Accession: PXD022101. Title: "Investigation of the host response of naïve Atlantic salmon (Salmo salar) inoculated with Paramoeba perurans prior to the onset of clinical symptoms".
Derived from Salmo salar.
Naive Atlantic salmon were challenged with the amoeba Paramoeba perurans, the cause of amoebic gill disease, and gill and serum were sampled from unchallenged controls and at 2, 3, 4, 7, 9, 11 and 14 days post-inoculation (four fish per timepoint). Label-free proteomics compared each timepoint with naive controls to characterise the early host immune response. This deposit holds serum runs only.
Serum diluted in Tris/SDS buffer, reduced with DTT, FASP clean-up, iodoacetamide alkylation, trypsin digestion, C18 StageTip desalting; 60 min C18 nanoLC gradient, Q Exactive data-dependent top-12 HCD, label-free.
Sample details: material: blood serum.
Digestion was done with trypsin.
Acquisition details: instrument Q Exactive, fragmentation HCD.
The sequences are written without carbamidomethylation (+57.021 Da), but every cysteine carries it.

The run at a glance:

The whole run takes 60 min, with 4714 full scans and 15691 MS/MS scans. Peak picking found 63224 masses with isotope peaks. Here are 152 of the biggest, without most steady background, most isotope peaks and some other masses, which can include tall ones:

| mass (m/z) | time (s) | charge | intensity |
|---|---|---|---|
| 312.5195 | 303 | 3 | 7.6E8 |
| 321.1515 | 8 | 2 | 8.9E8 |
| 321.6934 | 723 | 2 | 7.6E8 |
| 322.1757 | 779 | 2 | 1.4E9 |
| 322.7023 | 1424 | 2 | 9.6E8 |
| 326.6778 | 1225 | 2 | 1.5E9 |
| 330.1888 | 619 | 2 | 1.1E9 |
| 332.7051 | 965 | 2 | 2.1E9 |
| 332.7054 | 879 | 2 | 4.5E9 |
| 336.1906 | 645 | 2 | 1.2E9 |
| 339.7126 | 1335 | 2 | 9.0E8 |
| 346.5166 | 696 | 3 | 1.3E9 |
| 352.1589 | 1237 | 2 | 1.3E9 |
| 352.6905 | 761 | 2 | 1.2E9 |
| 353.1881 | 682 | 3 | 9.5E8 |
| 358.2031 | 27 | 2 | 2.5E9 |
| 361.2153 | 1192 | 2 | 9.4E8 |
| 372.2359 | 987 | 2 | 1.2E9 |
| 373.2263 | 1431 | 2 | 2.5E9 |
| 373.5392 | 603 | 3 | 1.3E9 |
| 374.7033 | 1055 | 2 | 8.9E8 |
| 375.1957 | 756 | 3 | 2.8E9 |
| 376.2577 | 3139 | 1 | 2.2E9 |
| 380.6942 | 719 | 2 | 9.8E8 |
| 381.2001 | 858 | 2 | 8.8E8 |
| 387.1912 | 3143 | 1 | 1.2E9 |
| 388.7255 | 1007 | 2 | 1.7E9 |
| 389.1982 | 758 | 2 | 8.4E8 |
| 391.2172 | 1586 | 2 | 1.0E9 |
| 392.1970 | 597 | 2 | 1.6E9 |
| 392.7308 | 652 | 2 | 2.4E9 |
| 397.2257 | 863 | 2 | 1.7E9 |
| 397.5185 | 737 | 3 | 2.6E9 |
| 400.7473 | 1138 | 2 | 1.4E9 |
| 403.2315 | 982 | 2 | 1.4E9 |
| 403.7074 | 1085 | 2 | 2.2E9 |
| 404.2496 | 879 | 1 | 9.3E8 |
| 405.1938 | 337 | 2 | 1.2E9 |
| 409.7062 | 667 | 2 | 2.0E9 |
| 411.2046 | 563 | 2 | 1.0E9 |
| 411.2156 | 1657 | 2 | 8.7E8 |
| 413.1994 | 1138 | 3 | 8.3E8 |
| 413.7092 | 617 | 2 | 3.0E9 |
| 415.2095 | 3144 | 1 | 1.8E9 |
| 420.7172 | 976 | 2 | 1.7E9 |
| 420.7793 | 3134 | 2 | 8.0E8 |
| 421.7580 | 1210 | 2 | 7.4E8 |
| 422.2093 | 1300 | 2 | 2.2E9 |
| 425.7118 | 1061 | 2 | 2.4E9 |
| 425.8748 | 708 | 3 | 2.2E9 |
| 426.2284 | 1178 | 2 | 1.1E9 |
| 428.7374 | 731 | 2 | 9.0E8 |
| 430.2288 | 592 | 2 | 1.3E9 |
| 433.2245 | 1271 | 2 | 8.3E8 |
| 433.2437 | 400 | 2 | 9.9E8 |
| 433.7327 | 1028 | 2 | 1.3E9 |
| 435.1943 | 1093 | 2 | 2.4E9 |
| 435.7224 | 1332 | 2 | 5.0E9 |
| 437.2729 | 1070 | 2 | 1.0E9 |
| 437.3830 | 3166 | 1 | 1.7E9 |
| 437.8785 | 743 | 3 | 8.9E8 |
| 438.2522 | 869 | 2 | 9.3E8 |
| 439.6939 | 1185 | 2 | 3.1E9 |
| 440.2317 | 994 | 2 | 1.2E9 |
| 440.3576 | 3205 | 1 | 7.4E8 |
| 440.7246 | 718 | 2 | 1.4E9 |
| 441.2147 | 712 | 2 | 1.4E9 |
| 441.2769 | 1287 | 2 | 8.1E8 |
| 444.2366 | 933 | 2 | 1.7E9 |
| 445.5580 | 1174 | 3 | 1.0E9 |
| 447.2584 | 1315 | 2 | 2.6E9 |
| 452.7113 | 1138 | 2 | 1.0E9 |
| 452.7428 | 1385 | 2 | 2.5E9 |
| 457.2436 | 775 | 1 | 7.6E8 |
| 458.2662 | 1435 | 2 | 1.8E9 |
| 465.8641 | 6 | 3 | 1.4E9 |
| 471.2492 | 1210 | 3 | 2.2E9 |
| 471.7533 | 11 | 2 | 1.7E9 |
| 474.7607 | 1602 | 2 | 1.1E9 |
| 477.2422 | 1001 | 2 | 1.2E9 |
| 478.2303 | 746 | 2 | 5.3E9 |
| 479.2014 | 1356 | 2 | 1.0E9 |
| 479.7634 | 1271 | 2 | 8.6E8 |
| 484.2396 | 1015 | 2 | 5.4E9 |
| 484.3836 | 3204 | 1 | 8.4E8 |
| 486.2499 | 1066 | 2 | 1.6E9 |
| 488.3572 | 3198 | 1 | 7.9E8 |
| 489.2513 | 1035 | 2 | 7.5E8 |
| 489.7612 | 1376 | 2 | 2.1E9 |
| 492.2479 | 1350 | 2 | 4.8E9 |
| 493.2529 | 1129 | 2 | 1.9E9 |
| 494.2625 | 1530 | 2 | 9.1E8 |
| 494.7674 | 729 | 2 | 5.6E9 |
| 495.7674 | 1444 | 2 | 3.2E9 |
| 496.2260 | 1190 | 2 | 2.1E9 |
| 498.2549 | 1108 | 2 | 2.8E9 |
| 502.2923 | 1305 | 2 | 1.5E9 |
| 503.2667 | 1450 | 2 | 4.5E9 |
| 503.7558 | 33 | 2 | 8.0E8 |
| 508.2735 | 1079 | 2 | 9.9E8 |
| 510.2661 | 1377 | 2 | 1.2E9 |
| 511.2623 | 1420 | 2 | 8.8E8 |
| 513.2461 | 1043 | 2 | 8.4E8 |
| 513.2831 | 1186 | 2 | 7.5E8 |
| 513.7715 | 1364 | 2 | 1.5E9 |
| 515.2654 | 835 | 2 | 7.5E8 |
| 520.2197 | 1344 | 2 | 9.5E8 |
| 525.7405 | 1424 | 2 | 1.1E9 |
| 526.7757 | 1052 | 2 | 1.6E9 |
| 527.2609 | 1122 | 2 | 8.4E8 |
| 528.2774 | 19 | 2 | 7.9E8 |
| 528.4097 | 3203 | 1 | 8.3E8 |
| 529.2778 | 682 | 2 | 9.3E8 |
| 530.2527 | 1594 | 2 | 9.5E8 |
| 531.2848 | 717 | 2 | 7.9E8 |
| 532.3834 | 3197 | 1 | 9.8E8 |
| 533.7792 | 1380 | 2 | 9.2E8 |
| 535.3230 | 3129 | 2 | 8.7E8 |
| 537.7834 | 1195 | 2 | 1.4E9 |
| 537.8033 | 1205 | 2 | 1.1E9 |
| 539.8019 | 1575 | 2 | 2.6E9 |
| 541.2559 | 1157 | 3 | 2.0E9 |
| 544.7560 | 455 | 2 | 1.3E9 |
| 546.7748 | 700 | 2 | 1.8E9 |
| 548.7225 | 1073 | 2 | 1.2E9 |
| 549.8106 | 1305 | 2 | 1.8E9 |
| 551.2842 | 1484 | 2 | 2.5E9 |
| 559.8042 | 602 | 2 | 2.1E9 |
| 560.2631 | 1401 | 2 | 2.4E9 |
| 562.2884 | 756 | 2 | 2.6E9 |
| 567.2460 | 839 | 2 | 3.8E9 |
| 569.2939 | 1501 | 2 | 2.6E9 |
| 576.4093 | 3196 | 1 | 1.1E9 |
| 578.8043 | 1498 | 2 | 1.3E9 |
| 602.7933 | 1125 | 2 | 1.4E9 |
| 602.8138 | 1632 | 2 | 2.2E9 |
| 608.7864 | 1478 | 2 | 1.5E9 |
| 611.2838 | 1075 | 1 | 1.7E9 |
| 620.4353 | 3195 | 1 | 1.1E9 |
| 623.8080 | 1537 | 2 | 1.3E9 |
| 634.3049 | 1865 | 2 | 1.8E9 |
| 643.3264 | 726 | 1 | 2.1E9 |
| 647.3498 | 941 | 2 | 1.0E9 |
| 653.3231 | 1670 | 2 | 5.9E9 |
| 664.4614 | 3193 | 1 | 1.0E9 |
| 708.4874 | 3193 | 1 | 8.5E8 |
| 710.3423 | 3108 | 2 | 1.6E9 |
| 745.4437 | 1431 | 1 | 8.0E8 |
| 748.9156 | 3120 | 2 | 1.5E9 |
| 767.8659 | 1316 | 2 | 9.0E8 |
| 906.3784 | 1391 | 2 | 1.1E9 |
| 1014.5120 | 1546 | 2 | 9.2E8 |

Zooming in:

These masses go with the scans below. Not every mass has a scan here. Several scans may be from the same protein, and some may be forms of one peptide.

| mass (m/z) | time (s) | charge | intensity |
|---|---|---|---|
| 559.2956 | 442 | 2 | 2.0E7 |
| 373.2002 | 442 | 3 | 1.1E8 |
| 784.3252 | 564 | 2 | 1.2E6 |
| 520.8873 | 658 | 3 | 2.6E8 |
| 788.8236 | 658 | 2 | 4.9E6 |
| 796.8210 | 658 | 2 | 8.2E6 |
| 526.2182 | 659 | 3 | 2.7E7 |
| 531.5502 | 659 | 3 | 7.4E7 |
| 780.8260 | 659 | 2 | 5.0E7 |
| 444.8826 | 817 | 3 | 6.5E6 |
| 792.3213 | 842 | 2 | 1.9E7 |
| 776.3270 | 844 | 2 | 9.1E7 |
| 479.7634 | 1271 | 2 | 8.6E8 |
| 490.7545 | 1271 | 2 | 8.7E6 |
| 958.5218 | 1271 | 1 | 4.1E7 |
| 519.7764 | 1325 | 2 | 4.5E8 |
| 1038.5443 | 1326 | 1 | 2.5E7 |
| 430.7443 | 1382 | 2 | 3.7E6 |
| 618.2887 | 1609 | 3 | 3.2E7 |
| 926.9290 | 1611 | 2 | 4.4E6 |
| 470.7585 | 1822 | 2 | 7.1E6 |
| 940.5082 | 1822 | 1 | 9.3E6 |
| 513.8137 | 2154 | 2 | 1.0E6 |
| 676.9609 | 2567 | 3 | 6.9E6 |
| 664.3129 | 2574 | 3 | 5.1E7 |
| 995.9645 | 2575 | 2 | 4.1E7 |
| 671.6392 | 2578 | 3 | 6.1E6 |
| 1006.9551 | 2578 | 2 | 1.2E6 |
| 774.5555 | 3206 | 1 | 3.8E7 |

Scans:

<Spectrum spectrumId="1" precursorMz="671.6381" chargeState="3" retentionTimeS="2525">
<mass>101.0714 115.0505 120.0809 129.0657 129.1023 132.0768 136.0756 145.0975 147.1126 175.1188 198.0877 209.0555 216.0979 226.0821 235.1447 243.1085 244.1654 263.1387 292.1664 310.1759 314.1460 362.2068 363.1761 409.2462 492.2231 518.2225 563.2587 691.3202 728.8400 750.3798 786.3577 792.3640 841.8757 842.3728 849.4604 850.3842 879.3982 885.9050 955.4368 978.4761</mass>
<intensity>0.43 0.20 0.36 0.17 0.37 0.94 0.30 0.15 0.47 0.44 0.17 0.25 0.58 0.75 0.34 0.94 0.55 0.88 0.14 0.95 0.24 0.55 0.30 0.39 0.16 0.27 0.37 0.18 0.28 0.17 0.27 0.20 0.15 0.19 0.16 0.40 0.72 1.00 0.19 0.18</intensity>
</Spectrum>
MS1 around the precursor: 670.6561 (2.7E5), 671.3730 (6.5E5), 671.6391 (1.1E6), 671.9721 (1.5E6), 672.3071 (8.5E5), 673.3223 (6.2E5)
Fragment ions: 885.9050 = y_16++ | 243.1085 = b_2 | 226.0821 = b_2-NH3 | 879.3982 = y_8 | 175.1188 = y_1 | 101.0714 = imm(Q) | 850.3842 = y_15++ | 563.2587 = y_5 | 786.3577 = y_14++ | 314.1460 = b_3 | 792.3640 = y_7 | 842.3728 = y_15-NH3++ isotope | 691.3202 = y_6 | 492.2231 = y_4 | 841.8757 = y_15-NH3++
Likeliest peptide: NQAQDLSQQVSTQAEGMR + a sodium ion in place of a proton (+21.982 Da) (site open) - 0.90
Protein: Apolipoprotein Eb (apoeb, A0A1S3N6Y0)

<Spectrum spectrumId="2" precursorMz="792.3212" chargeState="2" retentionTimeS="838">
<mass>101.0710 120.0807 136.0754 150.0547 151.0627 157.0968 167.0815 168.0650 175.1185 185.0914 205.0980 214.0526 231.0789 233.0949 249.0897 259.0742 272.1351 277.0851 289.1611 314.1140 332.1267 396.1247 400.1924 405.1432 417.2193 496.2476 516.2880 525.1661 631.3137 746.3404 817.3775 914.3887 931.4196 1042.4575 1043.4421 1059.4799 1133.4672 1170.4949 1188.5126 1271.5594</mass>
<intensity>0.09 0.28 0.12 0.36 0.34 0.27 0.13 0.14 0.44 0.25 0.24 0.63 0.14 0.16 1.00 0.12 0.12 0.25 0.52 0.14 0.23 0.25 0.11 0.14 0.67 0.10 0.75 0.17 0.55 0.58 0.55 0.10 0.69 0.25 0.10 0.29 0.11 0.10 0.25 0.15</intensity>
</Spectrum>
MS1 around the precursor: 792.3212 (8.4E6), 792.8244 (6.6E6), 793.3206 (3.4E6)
Fragment ions: 249.0897 = b_2 | 516.2880 = y_4 | 931.4196 = y_8 | 417.2193 = y_3 | 746.3404 = y_6 | 631.3137 = y_5 | 817.3775 = y_7 | 289.1611 = y_2 | 175.1185 = y_1 | 1059.4799 = y_9 | 277.0851 = M[Oxidation]E internal | 396.1247 = b_3 | 1042.4575 = y_9-NH3 | 185.0914 = b_2-CH4SO | 1188.5126 = y_10 | 332.1267 = b_3-CH4SO | 525.1661 = b_4 | 1271.5594 = y_11-CH4SO | 231.0789 = b_2-H2O | 405.1432 = M[Oxidation]EQ internal | 272.1351 = y_2-NH3 | 259.0742 = M[Oxidation]E-H2O internal | 400.1924 = y_3-NH3 | 914.3887 = y_8-NH3 | 101.0710 = imm(Q)
Likeliest peptide: TM[Oxidation]M[Oxidation]EQNADDVQNR - 0.99
Protein: Apolipoprotein Eb (apoeb, A0A1S3N6Y0)

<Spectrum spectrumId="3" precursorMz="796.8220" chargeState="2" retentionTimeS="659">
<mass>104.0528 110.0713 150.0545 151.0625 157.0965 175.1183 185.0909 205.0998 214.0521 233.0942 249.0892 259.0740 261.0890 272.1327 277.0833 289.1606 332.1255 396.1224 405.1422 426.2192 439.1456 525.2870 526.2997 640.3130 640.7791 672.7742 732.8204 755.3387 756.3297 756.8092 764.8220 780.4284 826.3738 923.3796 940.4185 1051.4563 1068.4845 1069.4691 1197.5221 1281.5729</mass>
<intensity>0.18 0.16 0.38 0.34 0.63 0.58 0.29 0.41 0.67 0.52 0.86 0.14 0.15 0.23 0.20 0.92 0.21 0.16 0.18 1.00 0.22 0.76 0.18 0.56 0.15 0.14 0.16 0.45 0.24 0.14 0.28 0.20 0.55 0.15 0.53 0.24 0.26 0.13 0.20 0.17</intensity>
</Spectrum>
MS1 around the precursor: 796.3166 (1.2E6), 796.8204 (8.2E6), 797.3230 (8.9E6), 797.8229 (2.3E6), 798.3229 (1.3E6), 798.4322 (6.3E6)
Fragment ions: 426.2192 = y_3 | 289.1606 = y_2 | 249.0892 = b_2 | 525.2870 = y_4 | 175.1183 = y_1 | 640.3130 = y_5 | 826.3738 = y_7 | 940.4185 = y_8 | 755.3387 = y_6 | 185.0909 = b_2-CH4SO | 764.8220 = p-CH4SO++ | 1068.4845 = y_9 | 1051.4563 = y_9-NH3 | 272.1327 = y_2-NH3 | 332.1255 = b_3-CH4SO | 1197.5221 = y_10 | 277.0833 = M[Oxidation]E internal | 405.1422 = M[Oxidation]EQ internal | 104.0528 = imm(M) | 396.1224 = b_3 | 110.0713 = imm(H) | 640.7791 = y_11-CH4SO++ | 672.7742 = y_11++ | 259.0740 = M[Oxidation]E-H2O internal
Likeliest peptide: TM[Oxidation]M[Oxidation]EQNADDVHNR - 0.99
Protein: a variant or close relative of Apolipoprotein Eb (apoeb, A0A1S3N6Y0)

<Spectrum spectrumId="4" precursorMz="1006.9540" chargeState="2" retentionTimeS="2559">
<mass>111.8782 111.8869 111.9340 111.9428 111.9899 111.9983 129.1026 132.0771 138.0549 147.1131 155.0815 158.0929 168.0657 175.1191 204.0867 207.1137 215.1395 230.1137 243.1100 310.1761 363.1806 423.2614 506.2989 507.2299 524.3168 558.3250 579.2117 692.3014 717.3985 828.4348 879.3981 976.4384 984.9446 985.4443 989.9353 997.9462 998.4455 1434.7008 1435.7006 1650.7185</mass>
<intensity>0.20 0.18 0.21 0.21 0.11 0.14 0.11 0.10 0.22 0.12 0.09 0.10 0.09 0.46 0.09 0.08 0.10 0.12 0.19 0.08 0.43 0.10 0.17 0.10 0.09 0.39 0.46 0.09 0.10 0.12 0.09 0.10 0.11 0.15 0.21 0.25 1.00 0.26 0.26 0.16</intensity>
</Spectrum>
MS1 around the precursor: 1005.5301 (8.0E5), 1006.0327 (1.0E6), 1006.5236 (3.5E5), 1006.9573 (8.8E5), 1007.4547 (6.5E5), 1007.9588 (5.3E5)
Fragment ions: 998.4455 = p-NH3++ | 175.1191 = y_1 | 579.2117 = b_5 | 363.1806 = y_3 | 1435.7006 = y_13 isotope | 1434.7008 = y_13 | 997.9462 = p-H2O++ | 243.1100 = b_2 | 1650.7185 = b_15 | 230.1137 = TQ internal | 158.0929 = y_1-NH3 | 692.3014 = b_6 | 879.3981 = y_8
Likeliest peptide: NQAQDLSQQVSTQAEGMR with a sodium ion in place of a proton (+21.982 Da); the site is not settled - 0.40
Protein: Apolipoprotein Eb (apoeb, A0A1S3N6Y0), if the peptide is right

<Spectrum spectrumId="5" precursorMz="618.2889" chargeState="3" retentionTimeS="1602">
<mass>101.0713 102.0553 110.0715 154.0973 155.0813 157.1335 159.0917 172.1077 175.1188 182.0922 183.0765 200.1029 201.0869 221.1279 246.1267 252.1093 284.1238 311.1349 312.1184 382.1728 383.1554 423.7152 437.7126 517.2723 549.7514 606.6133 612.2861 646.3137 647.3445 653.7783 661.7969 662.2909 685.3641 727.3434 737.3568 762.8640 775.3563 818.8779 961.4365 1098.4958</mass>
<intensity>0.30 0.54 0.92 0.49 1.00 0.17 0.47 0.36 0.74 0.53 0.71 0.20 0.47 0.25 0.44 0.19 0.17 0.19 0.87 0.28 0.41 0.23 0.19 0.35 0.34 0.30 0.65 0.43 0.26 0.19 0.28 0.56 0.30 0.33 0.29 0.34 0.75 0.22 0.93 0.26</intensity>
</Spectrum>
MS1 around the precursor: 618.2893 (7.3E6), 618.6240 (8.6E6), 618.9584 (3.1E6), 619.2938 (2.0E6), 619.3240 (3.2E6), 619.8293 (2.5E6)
Fragment ions: 961.4365 = y_7 | 110.0715 = imm(H) | 312.1184 = b_3-NH3 | 775.3563 = y_6 | 175.1188 = y_1 | 183.0765 = b_2-NH3 | 612.2861 = p-H2O+++ | 662.2909 = y_10-NH3++ | 102.0553 = imm(E) | 182.0922 = b_2-H2O | 201.0869 = AE internal | 159.0917 = imm(W) | 646.3137 = y_5 | 383.1554 = b_4-NH3 | 172.1077 = a_2 | 517.2723 = y_4 | 762.8640 = y_12++ | 549.7514 = y_8++ | 727.3434 = y_11++ | 101.0713 = a_1 | 737.3568 = b_7-H2O | 661.7969 = y_10-H2O++ | 382.1728 = b_4-H2O | 1098.4958 = y_8 | 818.8779 = y_13-NH3++ | 200.1029 = b_2 | 252.1093 = NH internal | 311.1349 = b_3-H2O | 437.7126 = b_8-H2O++
Likeliest peptide: QAEALQNHWEENVER - 0.99
Protein: Apolipoprotein Eb (apoeb, A0A1S3N6Y0)

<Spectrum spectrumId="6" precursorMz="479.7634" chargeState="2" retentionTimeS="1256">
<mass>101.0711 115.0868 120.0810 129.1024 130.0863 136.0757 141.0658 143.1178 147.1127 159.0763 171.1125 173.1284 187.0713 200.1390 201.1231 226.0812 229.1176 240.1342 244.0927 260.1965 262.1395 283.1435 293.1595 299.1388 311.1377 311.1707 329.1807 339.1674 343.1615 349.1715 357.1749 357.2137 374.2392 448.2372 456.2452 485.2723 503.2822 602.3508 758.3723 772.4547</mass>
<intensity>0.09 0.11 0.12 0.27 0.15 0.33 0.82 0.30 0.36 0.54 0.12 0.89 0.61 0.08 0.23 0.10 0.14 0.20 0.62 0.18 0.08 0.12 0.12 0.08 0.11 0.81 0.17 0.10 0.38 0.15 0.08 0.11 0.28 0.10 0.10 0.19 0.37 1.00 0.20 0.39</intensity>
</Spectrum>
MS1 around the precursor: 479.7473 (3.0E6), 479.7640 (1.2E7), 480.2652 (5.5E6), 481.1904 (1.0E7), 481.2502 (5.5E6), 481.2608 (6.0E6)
Fragment ions: 602.3508 = y_5 | 244.0927 = b_3 | 187.0713 = b_2 | 159.0763 = a_2 | 772.4547 = y_7 | 343.1615 = VEN internal | 503.2822 = y_4 | 147.1127 = y_1 | 143.1178 = GL-CO internal | 374.2392 = y_3 | 129.1024 = y_1-H2O | 201.1231 = VE-CO internal | 485.2723 = y_4-H2O | 260.1965 = y_2 | 329.1807 = a_4 | 130.0863 = y_1-NH3 | 229.1176 = VE internal | 171.1125 = GL internal | 357.2137 = y_3-NH3 | 226.0812 = b_3-H2O | 456.2452 = b_5 | 339.1674 = b_4-H2O | 357.1749 = b_4
Likeliest peptide: ADGLVENLK - 0.99
Protein: Apolipoprotein Eb (apoeb, A0A1S3N6Y0)

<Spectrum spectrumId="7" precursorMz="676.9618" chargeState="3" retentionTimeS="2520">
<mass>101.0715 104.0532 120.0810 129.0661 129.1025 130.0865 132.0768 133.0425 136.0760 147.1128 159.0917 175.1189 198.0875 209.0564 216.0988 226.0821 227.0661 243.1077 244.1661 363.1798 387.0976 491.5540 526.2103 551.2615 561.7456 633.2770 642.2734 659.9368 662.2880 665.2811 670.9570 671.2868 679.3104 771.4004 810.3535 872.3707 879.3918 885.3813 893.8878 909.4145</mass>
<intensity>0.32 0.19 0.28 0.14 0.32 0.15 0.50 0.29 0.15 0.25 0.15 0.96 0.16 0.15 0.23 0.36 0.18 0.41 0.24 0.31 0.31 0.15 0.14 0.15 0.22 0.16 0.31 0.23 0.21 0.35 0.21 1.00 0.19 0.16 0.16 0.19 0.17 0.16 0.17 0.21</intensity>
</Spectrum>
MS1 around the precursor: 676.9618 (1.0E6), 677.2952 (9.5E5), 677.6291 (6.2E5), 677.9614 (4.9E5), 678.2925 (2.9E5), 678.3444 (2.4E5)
Fragment ions: 671.2868 = p-NH3+++ | 175.1189 = y_1 | 243.1077 = b_2 | 226.0821 = b_2-NH3 | 101.0715 = imm(Q) | 363.1798 = y_3 | 670.9570 = p-H2O+++ | 104.0532 = imm(M) | 879.3918 = y_8 | 893.8878 = y_16++ | 885.3813 = y_16-NH3++
Likeliest peptide: NQAQDLSQQVSTQAEGMR, carrying a calcium ion in place of two protons (+37.947 Da) at an undetermined site - 0.40
Protein: Apolipoprotein Eb (apoeb, A0A1S3N6Y0), if the peptide is right

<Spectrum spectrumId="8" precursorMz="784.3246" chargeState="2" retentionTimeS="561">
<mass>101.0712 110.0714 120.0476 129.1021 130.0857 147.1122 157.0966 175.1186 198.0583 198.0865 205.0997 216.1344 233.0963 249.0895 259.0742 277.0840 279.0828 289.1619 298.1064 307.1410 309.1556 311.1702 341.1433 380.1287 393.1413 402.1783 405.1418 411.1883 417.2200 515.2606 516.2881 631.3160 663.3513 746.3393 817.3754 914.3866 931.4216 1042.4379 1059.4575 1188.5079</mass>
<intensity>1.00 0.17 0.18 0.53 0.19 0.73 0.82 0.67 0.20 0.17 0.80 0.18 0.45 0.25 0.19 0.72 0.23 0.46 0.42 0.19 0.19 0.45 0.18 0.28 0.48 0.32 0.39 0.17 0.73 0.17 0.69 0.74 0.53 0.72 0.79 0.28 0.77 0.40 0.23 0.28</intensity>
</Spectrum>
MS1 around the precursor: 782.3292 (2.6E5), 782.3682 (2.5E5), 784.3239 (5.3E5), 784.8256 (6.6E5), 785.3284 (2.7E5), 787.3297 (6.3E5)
Against scan 2, this peptide measures about 15.99 Da lighter. Shared peaks include that scan's y_1, y_2, y_3, y_4, y_5, y_6, y_7 and y_8. Shifted by that mass: scan 2's b_2 to 233.0963, b_3 to 380.1287.
Fragment ions: 101.0712 = imm(Q) | 205.0997 = a_2 | 817.3754 = y_7 | 931.4216 = y_8 | 631.3160 = y_5 | 417.2200 = y_3 | 277.0840 = M[Oxidation]E internal | 746.3393 = y_6 | 516.2881 = y_4 | 175.1186 = y_1 | 289.1619 = y_2 | 233.0963 = b_2 | 405.1418 = M[Oxidation]EQ internal | 914.3866 = y_8-NH3 | 380.1287 = b_3 | 249.0895 = M[Oxidation]E-CO internal | 279.0828 = MM[Oxidation] internal | 259.0742 = M[Oxidation]E-H2O internal
Likeliest peptide: TMM[Oxidation]EQNADDVQNR - 0.75 / TM[Oxidation]MEQNADDVQNR - 0.25
The doubt is over which residue is modified.
Protein: Apolipoprotein Eb (apoeb, A0A1S3N6Y0)

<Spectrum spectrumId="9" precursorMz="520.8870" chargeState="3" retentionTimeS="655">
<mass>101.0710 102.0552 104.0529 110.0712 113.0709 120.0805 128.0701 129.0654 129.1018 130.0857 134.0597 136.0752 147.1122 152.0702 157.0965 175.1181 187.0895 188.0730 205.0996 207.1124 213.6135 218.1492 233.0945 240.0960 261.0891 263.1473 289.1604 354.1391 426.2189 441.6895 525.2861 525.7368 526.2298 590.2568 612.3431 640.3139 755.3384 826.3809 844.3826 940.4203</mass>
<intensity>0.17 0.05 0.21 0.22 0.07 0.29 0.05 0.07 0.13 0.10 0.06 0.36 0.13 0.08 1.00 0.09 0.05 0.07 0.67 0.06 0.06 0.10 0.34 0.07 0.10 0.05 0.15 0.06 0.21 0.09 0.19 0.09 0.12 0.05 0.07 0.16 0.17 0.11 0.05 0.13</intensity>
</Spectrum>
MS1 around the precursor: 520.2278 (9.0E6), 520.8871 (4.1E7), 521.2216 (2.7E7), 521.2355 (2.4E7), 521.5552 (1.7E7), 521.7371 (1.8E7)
Compared with scan 3, the neutral mass is about 31.99 Da lighter. The peaks in common include that scan's y_1, y_2, y_3, y_4, y_5, y_6, y_7 and y_8.
Fragment ions: 205.0996 = a_2 | 233.0945 = b_2 | 110.0712 = imm(H) | 426.2189 = y_3 | 104.0529 = imm(M) | 525.2861 = y_4 | 101.0710 = imm(Q) | 755.3384 = y_6 | 640.3139 = y_5 | 289.1604 = y_2 | 940.4203 = y_8 | 526.2298 = y_9-NH3++ | 826.3809 = y_7 | 261.0891 = ME internal | 525.7368 = y_9-H2O++ | 175.1181 = y_1 | 213.6135 = y_3++ | 102.0552 = imm(E) | 590.2568 = y_10-H2O++ | 263.1473 = y_4++
Likeliest peptide: TMMEQNADDVHNR - 0.99
Protein: a variant or close relative of Apolipoprotein Eb (apoeb, A0A1S3N6Y0)

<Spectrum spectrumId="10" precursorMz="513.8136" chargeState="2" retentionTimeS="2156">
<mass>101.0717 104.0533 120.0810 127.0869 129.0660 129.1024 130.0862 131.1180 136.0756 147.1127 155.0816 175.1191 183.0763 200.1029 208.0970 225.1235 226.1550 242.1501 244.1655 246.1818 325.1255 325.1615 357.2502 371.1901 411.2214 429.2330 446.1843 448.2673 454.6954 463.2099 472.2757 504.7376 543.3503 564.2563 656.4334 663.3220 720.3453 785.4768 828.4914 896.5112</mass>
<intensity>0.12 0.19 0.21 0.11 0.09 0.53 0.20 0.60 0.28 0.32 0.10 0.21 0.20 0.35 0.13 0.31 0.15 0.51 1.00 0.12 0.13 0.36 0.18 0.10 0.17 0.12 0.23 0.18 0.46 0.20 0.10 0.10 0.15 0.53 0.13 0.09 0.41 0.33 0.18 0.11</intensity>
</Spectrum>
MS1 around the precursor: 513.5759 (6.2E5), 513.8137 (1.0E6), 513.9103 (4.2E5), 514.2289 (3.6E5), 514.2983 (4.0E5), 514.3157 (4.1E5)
Fragment ions: 244.1655 = y_2 | 129.1024 = y_1-H2O | 242.1501 = b_2 | 785.4768 = y_7 | 147.1127 = y_1 | 225.1235 = b_2-NH3 | 130.0862 = y_1-NH3 | 357.2502 = y_3 | 448.2673 = y_8-H2O++ | 543.3503 = y_5 | 226.1550 = y_2-H2O | 656.4334 = y_6 | 429.2330 = ELSV internal | 101.0717 = imm(Q) | 896.5112 = y_8-NH3 | 371.1901 = b_3
Likeliest peptide: LQELSVLPK - 0.99
Protein: Anti-mullerian hormone (E3UBG7)
Probably co-isolated: GPTSMTMLGVTCQR [z=3] - 155.0816 = b_2 | 175.1191 = y_1 | 463.2099 = y_3 | 564.2563 = y_4 | 663.3220 = y_5 | 720.3453 = y_6

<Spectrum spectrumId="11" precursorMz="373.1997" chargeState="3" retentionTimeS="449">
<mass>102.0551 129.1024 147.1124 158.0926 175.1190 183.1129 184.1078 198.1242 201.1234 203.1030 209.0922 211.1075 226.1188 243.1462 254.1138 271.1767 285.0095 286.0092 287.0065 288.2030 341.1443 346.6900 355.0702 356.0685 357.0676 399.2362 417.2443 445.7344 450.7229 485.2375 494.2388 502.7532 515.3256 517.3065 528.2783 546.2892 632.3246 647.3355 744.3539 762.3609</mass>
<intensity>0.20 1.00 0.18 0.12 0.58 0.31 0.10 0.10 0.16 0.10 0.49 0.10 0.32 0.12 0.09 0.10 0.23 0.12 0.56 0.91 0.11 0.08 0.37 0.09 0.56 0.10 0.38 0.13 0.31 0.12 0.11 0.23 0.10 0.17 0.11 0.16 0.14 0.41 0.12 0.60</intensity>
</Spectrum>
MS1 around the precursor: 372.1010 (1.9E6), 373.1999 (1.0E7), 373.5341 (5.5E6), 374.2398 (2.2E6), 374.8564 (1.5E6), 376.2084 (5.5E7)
Fragment ions: 288.2030 = y_2 | 762.3609 = y_6 | 175.1190 = y_1 | 647.3355 = y_5 | 417.2443 = y_3 | 502.7532 = y_8++ | 102.0551 = imm(E) | 546.2892 = y_4 | 445.7344 = y_7++ | 243.1462 = NK internal | 744.3539 = y_6-H2O | 158.0926 = y_1-NH3 | 528.2783 = y_4-H2O | 494.2388 = y_8-NH3++ | 399.2362 = y_3-H2O | 211.1075 = b_2-NH3 | 271.1767 = y_2-NH3
Likeliest peptide: LNKDTEEIR - 0.99
Protein: Apolipoprotein Eb (apoeb, A0A1S3N6Y0)

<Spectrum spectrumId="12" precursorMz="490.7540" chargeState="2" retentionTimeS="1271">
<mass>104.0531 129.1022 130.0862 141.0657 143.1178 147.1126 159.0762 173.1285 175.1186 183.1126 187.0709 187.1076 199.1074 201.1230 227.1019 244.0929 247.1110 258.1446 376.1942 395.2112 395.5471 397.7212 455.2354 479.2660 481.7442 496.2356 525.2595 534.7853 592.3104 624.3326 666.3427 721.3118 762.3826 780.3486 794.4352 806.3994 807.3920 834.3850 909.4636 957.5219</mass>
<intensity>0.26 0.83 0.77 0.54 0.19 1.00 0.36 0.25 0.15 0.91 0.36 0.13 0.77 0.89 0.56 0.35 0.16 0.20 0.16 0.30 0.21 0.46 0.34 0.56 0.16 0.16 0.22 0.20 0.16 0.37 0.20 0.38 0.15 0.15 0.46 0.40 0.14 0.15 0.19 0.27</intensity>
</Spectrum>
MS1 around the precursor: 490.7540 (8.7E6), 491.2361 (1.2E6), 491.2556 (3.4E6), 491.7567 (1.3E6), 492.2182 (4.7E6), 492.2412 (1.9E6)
Against scan 6, this peptide measures about 21.98 Da heavier. Shared peaks include that scan's b_2, b_3 and y_1. Shifted by that mass: scan 6's y_4 to 525.2595, y_5 to 624.3326, y_7 to 794.4352.
Fragment ions: 147.1126 = y_1 | 129.1022 = y_1-H2O | 130.0862 = y_1-NH3 | 397.7212 = y_7++ | 794.4352 = y_7 | 721.3118 = b_7 | 624.3326 = y_5 | 187.0709 = b_2 | 159.0762 = a_2 | 244.0929 = b_3 | 455.2354 = y_8++ | 525.2595 = y_4 | 909.4636 = y_8 | 481.7442 = p-H2O++
Likeliest peptide: ADGLVENLK with a sodium ion in place of a proton (+21.982 Da) (unlocalised) - 0.90
Protein: Apolipoprotein Eb (apoeb, A0A1S3N6Y0)

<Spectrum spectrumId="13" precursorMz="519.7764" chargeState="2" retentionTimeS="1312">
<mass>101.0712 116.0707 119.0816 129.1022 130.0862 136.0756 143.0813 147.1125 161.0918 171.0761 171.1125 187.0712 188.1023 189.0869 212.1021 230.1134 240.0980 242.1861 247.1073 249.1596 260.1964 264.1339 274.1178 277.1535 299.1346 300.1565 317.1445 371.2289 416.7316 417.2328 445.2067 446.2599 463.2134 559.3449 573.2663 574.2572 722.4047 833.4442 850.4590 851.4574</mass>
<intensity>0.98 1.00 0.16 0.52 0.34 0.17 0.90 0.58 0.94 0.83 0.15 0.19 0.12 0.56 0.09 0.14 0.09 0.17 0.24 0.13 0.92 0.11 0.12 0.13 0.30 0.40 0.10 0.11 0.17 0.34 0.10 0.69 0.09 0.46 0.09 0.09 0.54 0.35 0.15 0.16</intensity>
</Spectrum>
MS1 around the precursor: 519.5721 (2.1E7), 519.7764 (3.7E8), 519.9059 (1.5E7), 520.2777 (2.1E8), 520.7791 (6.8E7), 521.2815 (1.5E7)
Fragment ions: 101.0712 = imm(Q) | 161.0918 = a_2 | 260.1964 = y_2 | 171.0761 = b_2-H2O | 446.2599 = y_4 | 147.1125 = y_1 | 189.0869 = b_2 | 722.4047 = y_6 | 129.1022 = y_1-H2O | 559.3449 = y_5 | 300.1565 = LGE internal | 833.4442 = y_7-NH3 | 130.0862 = y_1-NH3 | 299.1346 = b_3-H2O | 187.0712 = GE internal | 242.1861 = y_2-H2O | 136.0756 = imm(Y) | 416.7316 = y_7-H2O++ | 851.4574 = y_7 isotope | 171.1125 = LG internal | 850.4590 = y_7 | 230.1134 = TQ internal | 249.1596 = YL-CO internal | 277.1535 = YL internal | 371.2289 = y_3-H2O | 317.1445 = b_3 | 212.1021 = TQ-H2O internal
Likeliest peptide: STQYLGELK - 0.99
Protein: a variant or close relative of Apolipoprotein Eb (apoeb, A0A1S3N6Y0)

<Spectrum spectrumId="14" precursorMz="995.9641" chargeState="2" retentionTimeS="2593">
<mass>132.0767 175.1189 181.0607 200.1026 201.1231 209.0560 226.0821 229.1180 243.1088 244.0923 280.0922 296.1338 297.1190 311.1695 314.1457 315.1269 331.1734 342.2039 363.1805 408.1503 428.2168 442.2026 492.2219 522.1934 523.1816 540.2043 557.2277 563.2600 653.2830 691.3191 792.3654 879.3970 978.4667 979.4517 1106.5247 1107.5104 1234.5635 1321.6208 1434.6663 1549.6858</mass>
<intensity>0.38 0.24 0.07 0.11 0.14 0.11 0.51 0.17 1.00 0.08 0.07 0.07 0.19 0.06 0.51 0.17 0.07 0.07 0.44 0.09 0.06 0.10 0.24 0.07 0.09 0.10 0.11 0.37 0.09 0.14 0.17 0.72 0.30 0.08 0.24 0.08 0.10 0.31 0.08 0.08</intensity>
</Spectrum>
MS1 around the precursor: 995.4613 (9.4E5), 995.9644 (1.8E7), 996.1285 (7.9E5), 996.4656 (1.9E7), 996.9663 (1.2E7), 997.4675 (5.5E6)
Compared with scan 1, this peptide measures about 21.98 Da lighter. Recurring here: scan 1's b_2, b_3, y_1, y_4, y_5, y_6, y_7 and y_8.
Fragment ions: 243.1088 = b_2 | 879.3970 = y_8 | 226.0821 = b_2-NH3 | 314.1457 = b_3 | 363.1805 = y_3 | 563.2600 = y_5 | 1321.6208 = y_12 | 978.4667 = y_9 | 175.1189 = y_1 | 1106.5247 = y_10 | 492.2219 = y_4 | 297.1190 = b_3-NH3 | 315.1269 = AQD internal | 792.3654 = y_7 | 229.1180 = DL internal | 691.3191 = y_6 | 201.1231 = LS internal | 200.1026 = QA internal | 557.2277 = b_5 | 442.2026 = b_4 | 540.2043 = b_5-NH3 | 653.2830 = b_6-NH3 | 244.0923 = QD internal | 296.1338 = b_3-H2O | 428.2168 = AQDL internal
Likeliest peptide: NQAQDLSQQVSTQAEGMR - 0.99
Protein: Apolipoprotein Eb (apoeb, A0A1S3N6Y0)

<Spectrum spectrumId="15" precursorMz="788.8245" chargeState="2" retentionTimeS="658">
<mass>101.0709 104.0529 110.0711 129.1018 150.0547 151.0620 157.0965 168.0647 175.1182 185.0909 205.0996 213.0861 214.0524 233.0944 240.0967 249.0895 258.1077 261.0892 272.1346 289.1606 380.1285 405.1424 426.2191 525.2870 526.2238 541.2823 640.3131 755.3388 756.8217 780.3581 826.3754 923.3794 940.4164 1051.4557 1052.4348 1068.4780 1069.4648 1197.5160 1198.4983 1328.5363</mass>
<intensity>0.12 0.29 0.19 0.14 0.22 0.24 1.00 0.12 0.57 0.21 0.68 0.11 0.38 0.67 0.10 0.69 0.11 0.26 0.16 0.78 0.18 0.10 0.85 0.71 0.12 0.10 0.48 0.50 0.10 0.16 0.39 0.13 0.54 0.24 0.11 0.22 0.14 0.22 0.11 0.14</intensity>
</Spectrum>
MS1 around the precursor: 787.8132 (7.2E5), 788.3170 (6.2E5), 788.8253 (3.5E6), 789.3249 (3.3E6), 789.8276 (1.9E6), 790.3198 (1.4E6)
Compared with scan 3, the neutral mass is about 16.00 Da lighter. Recurring here: scan 3's y_3, y_4, y_5, y_6, y_7, y_8, y_9 and y_10. Moved by the same mass: scan 3's b_2 to 233.0944, b_3 to 380.1285.
Fragment ions: 426.2191 = y_3 | 289.1606 = y_2 | 525.2870 = y_4 | 205.0996 = a_2 | 233.0944 = b_2 | 175.1182 = y_1 | 940.4164 = y_8 | 755.3388 = y_6 | 640.3131 = y_5 | 826.3754 = y_7 | 104.0529 = imm(M) | 1051.4557 = y_9-NH3 | 1197.5160 = y_10 | 1068.4780 = y_9 | 110.0711 = imm(H) | 380.1285 = b_3 | 272.1346 = y_2-NH3 | 526.2238 = y_9-NH3++ | 101.0709 = imm(Q) | 258.1077 = EQ internal | 756.8217 = p-CH4SO++ | 240.0967 = EQ-H2O internal | 405.1424 = M[Oxidation]EQ internal
Likeliest peptide: TMM[Oxidation]EQNADDVHNR - 0.65 / TM[Oxidation]MEQNADDVHNR - 0.35
The doubt is over which residue is modified.
Protein: a variant or close relative of Apolipoprotein Eb (apoeb, A0A1S3N6Y0)

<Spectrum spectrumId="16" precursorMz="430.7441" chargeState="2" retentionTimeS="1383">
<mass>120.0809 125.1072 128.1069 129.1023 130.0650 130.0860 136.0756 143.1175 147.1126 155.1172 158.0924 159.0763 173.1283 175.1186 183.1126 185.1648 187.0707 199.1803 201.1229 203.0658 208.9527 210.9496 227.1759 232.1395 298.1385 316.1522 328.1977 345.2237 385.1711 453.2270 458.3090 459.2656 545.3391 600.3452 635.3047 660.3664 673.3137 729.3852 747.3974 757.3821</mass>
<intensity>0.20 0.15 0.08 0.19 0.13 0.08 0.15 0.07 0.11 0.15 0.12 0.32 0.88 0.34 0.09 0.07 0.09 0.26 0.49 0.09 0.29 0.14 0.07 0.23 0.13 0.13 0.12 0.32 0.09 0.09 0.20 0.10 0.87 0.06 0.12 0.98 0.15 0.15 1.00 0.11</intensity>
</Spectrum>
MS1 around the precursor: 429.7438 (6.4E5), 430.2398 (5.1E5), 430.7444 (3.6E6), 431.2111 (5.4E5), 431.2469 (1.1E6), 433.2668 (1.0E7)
Fragment ions: 747.3974 = y_7 | 660.3664 = y_6 | 173.1283 = a_2 | 545.3391 = y_5 | 201.1229 = b_2 | 175.1186 = y_1 | 345.2237 = y_3 | 199.1803 = LL-CO internal | 232.1395 = y_2 | 458.3090 = y_4 | 729.3852 = y_7-H2O | 298.1385 = b_3-H2O | 316.1522 = b_3 | 158.0924 = y_1-NH3 | 328.1977 = y_3-NH3 | 183.1126 = b_2-H2O | 203.0658 = SD internal | 385.1711 = b_4-H2O | 227.1759 = LL internal
Likeliest peptide: LSDSLLGR - 0.99
Protein: Anti-mullerian hormone (E3UBG7)

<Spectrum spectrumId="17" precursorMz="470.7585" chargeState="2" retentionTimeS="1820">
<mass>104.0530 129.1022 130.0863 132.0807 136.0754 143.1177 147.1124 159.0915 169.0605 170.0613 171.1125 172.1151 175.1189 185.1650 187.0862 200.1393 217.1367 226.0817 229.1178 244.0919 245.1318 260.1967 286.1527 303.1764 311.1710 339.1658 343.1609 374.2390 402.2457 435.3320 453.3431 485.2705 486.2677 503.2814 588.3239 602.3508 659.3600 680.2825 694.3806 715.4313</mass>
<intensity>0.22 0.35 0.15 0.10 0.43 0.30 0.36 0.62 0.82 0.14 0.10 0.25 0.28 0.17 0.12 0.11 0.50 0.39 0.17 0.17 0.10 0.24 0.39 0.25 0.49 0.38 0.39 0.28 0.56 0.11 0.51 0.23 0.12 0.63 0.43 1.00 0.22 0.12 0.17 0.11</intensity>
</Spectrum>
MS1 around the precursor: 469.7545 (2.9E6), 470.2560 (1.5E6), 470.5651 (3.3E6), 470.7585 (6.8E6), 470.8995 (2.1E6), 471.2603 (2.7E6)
Relative to scan 6, this peptide measures about 18.01 Da lighter. The peaks in common include scan 6's y_1, y_2, y_3, y_4 and y_5. Moved by the same mass: scan 6's b_2 to 169.0605, b_3 to 226.0817, b_4 to 339.1658.
Fragment ions: 602.3508 = y_5 | 169.0605 = b_2 | 503.2814 = y_4 | 311.1710 = a_4 | 343.1609 = VEN internal | 226.0817 = b_3 | 339.1658 = b_4 | 147.1124 = y_1 | 129.1022 = y_1-H2O | 374.2390 = y_3 | 260.1967 = y_2 | 485.2705 = y_4-H2O | 130.0863 = y_1-NH3 | 715.4313 = y_6
Likeliest peptide: AD[Dehydrated]GLVENLK - 0.90
Protein: Apolipoprotein Eb (apoeb, A0A1S3N6Y0)

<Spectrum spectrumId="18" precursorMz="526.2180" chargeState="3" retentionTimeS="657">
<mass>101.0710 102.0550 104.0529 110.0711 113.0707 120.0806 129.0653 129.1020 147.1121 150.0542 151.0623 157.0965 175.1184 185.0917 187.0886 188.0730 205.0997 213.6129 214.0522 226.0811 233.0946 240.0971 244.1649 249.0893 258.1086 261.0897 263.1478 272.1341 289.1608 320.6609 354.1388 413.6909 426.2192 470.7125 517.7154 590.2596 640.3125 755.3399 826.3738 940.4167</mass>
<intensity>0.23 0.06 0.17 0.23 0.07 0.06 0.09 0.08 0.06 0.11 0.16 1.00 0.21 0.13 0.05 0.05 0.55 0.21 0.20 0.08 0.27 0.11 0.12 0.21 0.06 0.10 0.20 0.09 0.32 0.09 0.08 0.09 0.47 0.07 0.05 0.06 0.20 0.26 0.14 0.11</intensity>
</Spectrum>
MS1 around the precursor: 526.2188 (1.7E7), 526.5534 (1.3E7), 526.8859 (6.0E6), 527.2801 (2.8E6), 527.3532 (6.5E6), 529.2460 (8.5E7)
Compared with scan 3, this peptide measures about 16.00 Da lighter. Shared peaks include that scan's y_1, y_2, y_3, y_5, y_6, y_7 and y_8. Moved by the same mass: scan 3's b_2 to 233.0946.
Fragment ions: 205.0997 = a_2 | 426.2192 = y_3 | 289.1608 = y_2 | 233.0946 = b_2 | 755.3399 = y_6 | 101.0710 = imm(Q) | 110.0711 = imm(H) | 175.1184 = y_1 | 213.6129 = y_3++ | 263.1478 = y_4++ | 640.3125 = y_5 | 104.0529 = imm(M) | 826.3738 = y_7 | 940.4167 = y_8 | 240.0971 = EQ-H2O internal | 320.6609 = y_5++ | 272.1341 = y_2-NH3 | 413.6909 = y_7++ | 470.7125 = y_8++ | 590.2596 = y_10-H2O++ | 258.1086 = EQ internal | 102.0550 = imm(E)
Likeliest peptide: TMM[Oxidation]EQNADDVHNR - 0.55 / TM[Oxidation]MEQNADDVHNR - 0.45
The doubt is over which residue is modified.
Protein: a variant or close relative of Apolipoprotein Eb (apoeb, A0A1S3N6Y0)

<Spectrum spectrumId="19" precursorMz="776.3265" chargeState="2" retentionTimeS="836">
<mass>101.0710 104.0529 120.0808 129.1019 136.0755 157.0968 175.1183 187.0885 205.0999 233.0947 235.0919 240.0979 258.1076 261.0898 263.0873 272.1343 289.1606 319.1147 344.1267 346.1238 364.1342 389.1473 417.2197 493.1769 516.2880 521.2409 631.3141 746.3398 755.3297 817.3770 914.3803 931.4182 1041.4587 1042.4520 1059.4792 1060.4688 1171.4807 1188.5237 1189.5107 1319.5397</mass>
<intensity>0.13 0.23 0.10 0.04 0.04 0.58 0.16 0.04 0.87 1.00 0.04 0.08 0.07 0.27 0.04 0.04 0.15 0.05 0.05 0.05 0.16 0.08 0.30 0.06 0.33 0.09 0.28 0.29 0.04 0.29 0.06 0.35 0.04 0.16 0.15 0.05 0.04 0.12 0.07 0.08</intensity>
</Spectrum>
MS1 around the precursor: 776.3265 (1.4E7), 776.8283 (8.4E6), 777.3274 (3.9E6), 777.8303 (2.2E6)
Relative to scan 2, the neutral mass is about 31.99 Da lighter. Shared peaks include that scan's y_3, y_4, y_5, y_6, y_7, y_8, y_9 and y_10. Shifted by that mass: scan 2's b_3 to 364.1342, b_4 to 493.1769.
Fragment ions: 233.0947 = b_2 | 205.0999 = a_2 | 931.4182 = y_8 | 516.2880 = y_4 | 417.2197 = y_3 | 746.3398 = y_6 | 817.3770 = y_7 | 631.3141 = y_5 | 261.0898 = ME internal | 104.0529 = imm(M) | 175.1183 = y_1 | 1042.4520 = y_9-NH3 | 364.1342 = b_3 | 289.1606 = y_2 | 1059.4792 = y_9 | 101.0710 = imm(Q) | 1188.5237 = y_10 | 521.2409 = y_9-H2O++ | 240.0979 = EQ-H2O internal | 389.1473 = MEQ internal | 258.1076 = EQ internal | 493.1769 = b_4 | 346.1238 = b_3-H2O | 272.1343 = y_2-NH3 | 263.0873 = MM internal | 235.0919 = MM-CO internal | 1041.4587 = y_9-H2O
Likeliest peptide: TMMEQNADDVQNR - 0.99
Protein: Apolipoprotein Eb (apoeb, A0A1S3N6Y0)

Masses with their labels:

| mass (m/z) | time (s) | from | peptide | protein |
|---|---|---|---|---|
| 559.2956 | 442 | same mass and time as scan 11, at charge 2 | LNKDTEEIR | apoeb |
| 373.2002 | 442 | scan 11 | LNKDTEEIR | apoeb |
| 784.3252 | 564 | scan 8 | TMM[Oxidation]EQNADDVQNR (site uncertain) | apoeb |
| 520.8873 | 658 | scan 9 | TMMEQNADDVHNR | a variant or close relative of apoeb |
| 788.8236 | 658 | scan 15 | TMM[Oxidation]EQNADDVHNR (site uncertain) | a variant or close relative of apoeb |
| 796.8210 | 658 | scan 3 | TM[Oxidation]M[Oxidation]EQNADDVHNR | a variant or close relative of apoeb |
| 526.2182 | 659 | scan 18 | TMM[Oxidation]EQNADDVHNR (site uncertain) | a variant or close relative of apoeb |
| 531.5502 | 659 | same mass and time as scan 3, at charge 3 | TM[Oxidation]M[Oxidation]EQNADDVHNR | a variant or close relative of apoeb |
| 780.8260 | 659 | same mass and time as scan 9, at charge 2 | TMMEQNADDVHNR | a variant or close relative of apoeb |
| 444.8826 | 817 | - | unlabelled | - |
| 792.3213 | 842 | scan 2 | TM[Oxidation]M[Oxidation]EQNADDVQNR | apoeb |
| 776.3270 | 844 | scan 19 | TMMEQNADDVQNR | apoeb |
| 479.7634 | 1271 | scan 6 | ADGLVENLK | apoeb |
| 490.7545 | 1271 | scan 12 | ADGLVENLK with a sodium ion in place of a proton (+21.982 Da); the site is not settled | apoeb |
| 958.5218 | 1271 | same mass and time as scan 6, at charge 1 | ADGLVENLK | apoeb |
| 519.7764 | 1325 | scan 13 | STQYLGELK | a variant or close relative of apoeb |
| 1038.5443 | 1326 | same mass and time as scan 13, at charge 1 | STQYLGELK | a variant or close relative of apoeb |
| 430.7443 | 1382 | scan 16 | LSDSLLGR | Anti-mullerian hormone (E3UBG7) |
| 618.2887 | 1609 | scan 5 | QAEALQNHWEENVER | apoeb |
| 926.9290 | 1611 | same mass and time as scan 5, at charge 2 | QAEALQNHWEENVER | apoeb |
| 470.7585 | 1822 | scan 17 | AD[Dehydrated]GLVENLK | apoeb |
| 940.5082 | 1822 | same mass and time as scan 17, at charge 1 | AD[Dehydrated]GLVENLK | apoeb |
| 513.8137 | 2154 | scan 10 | LQELSVLPK | Anti-mullerian hormone (E3UBG7) |
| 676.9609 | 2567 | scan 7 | NQAQDLSQQVSTQAEGMR with a calcium ion in place of two protons (+37.947 Da) (unlocalised) (only a guess) | apoeb, if the peptide is right |
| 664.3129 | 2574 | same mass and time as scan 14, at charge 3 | NQAQDLSQQVSTQAEGMR | apoeb |
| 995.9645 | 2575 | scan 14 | NQAQDLSQQVSTQAEGMR | apoeb |
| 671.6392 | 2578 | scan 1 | NQAQDLSQQVSTQAEGMR plus a sodium ion in place of a proton (+21.982 Da), site not determined | apoeb |
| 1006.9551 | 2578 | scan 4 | NQAQDLSQQVSTQAEGMR plus a sodium ion in place of a proton (+21.982 Da), site not determined (only a guess) | apoeb, if the peptide is right |
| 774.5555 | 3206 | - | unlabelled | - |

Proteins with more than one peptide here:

- Scans 1, 2, 3, 5, 6, 8, 9, 11, 12, 13, 14, 15, 17, 18 and 19: 7 peptides of Apolipoprotein Eb (apoeb, A0A1S3N6Y0) or of its close relatives. Scans 4 and 7 may belong here too.
- Scans 10 and 16: 2 peptides of Anti-mullerian hormone (E3UBG7). These scans cover residues 26-33 and 416-424 of its 571 residues.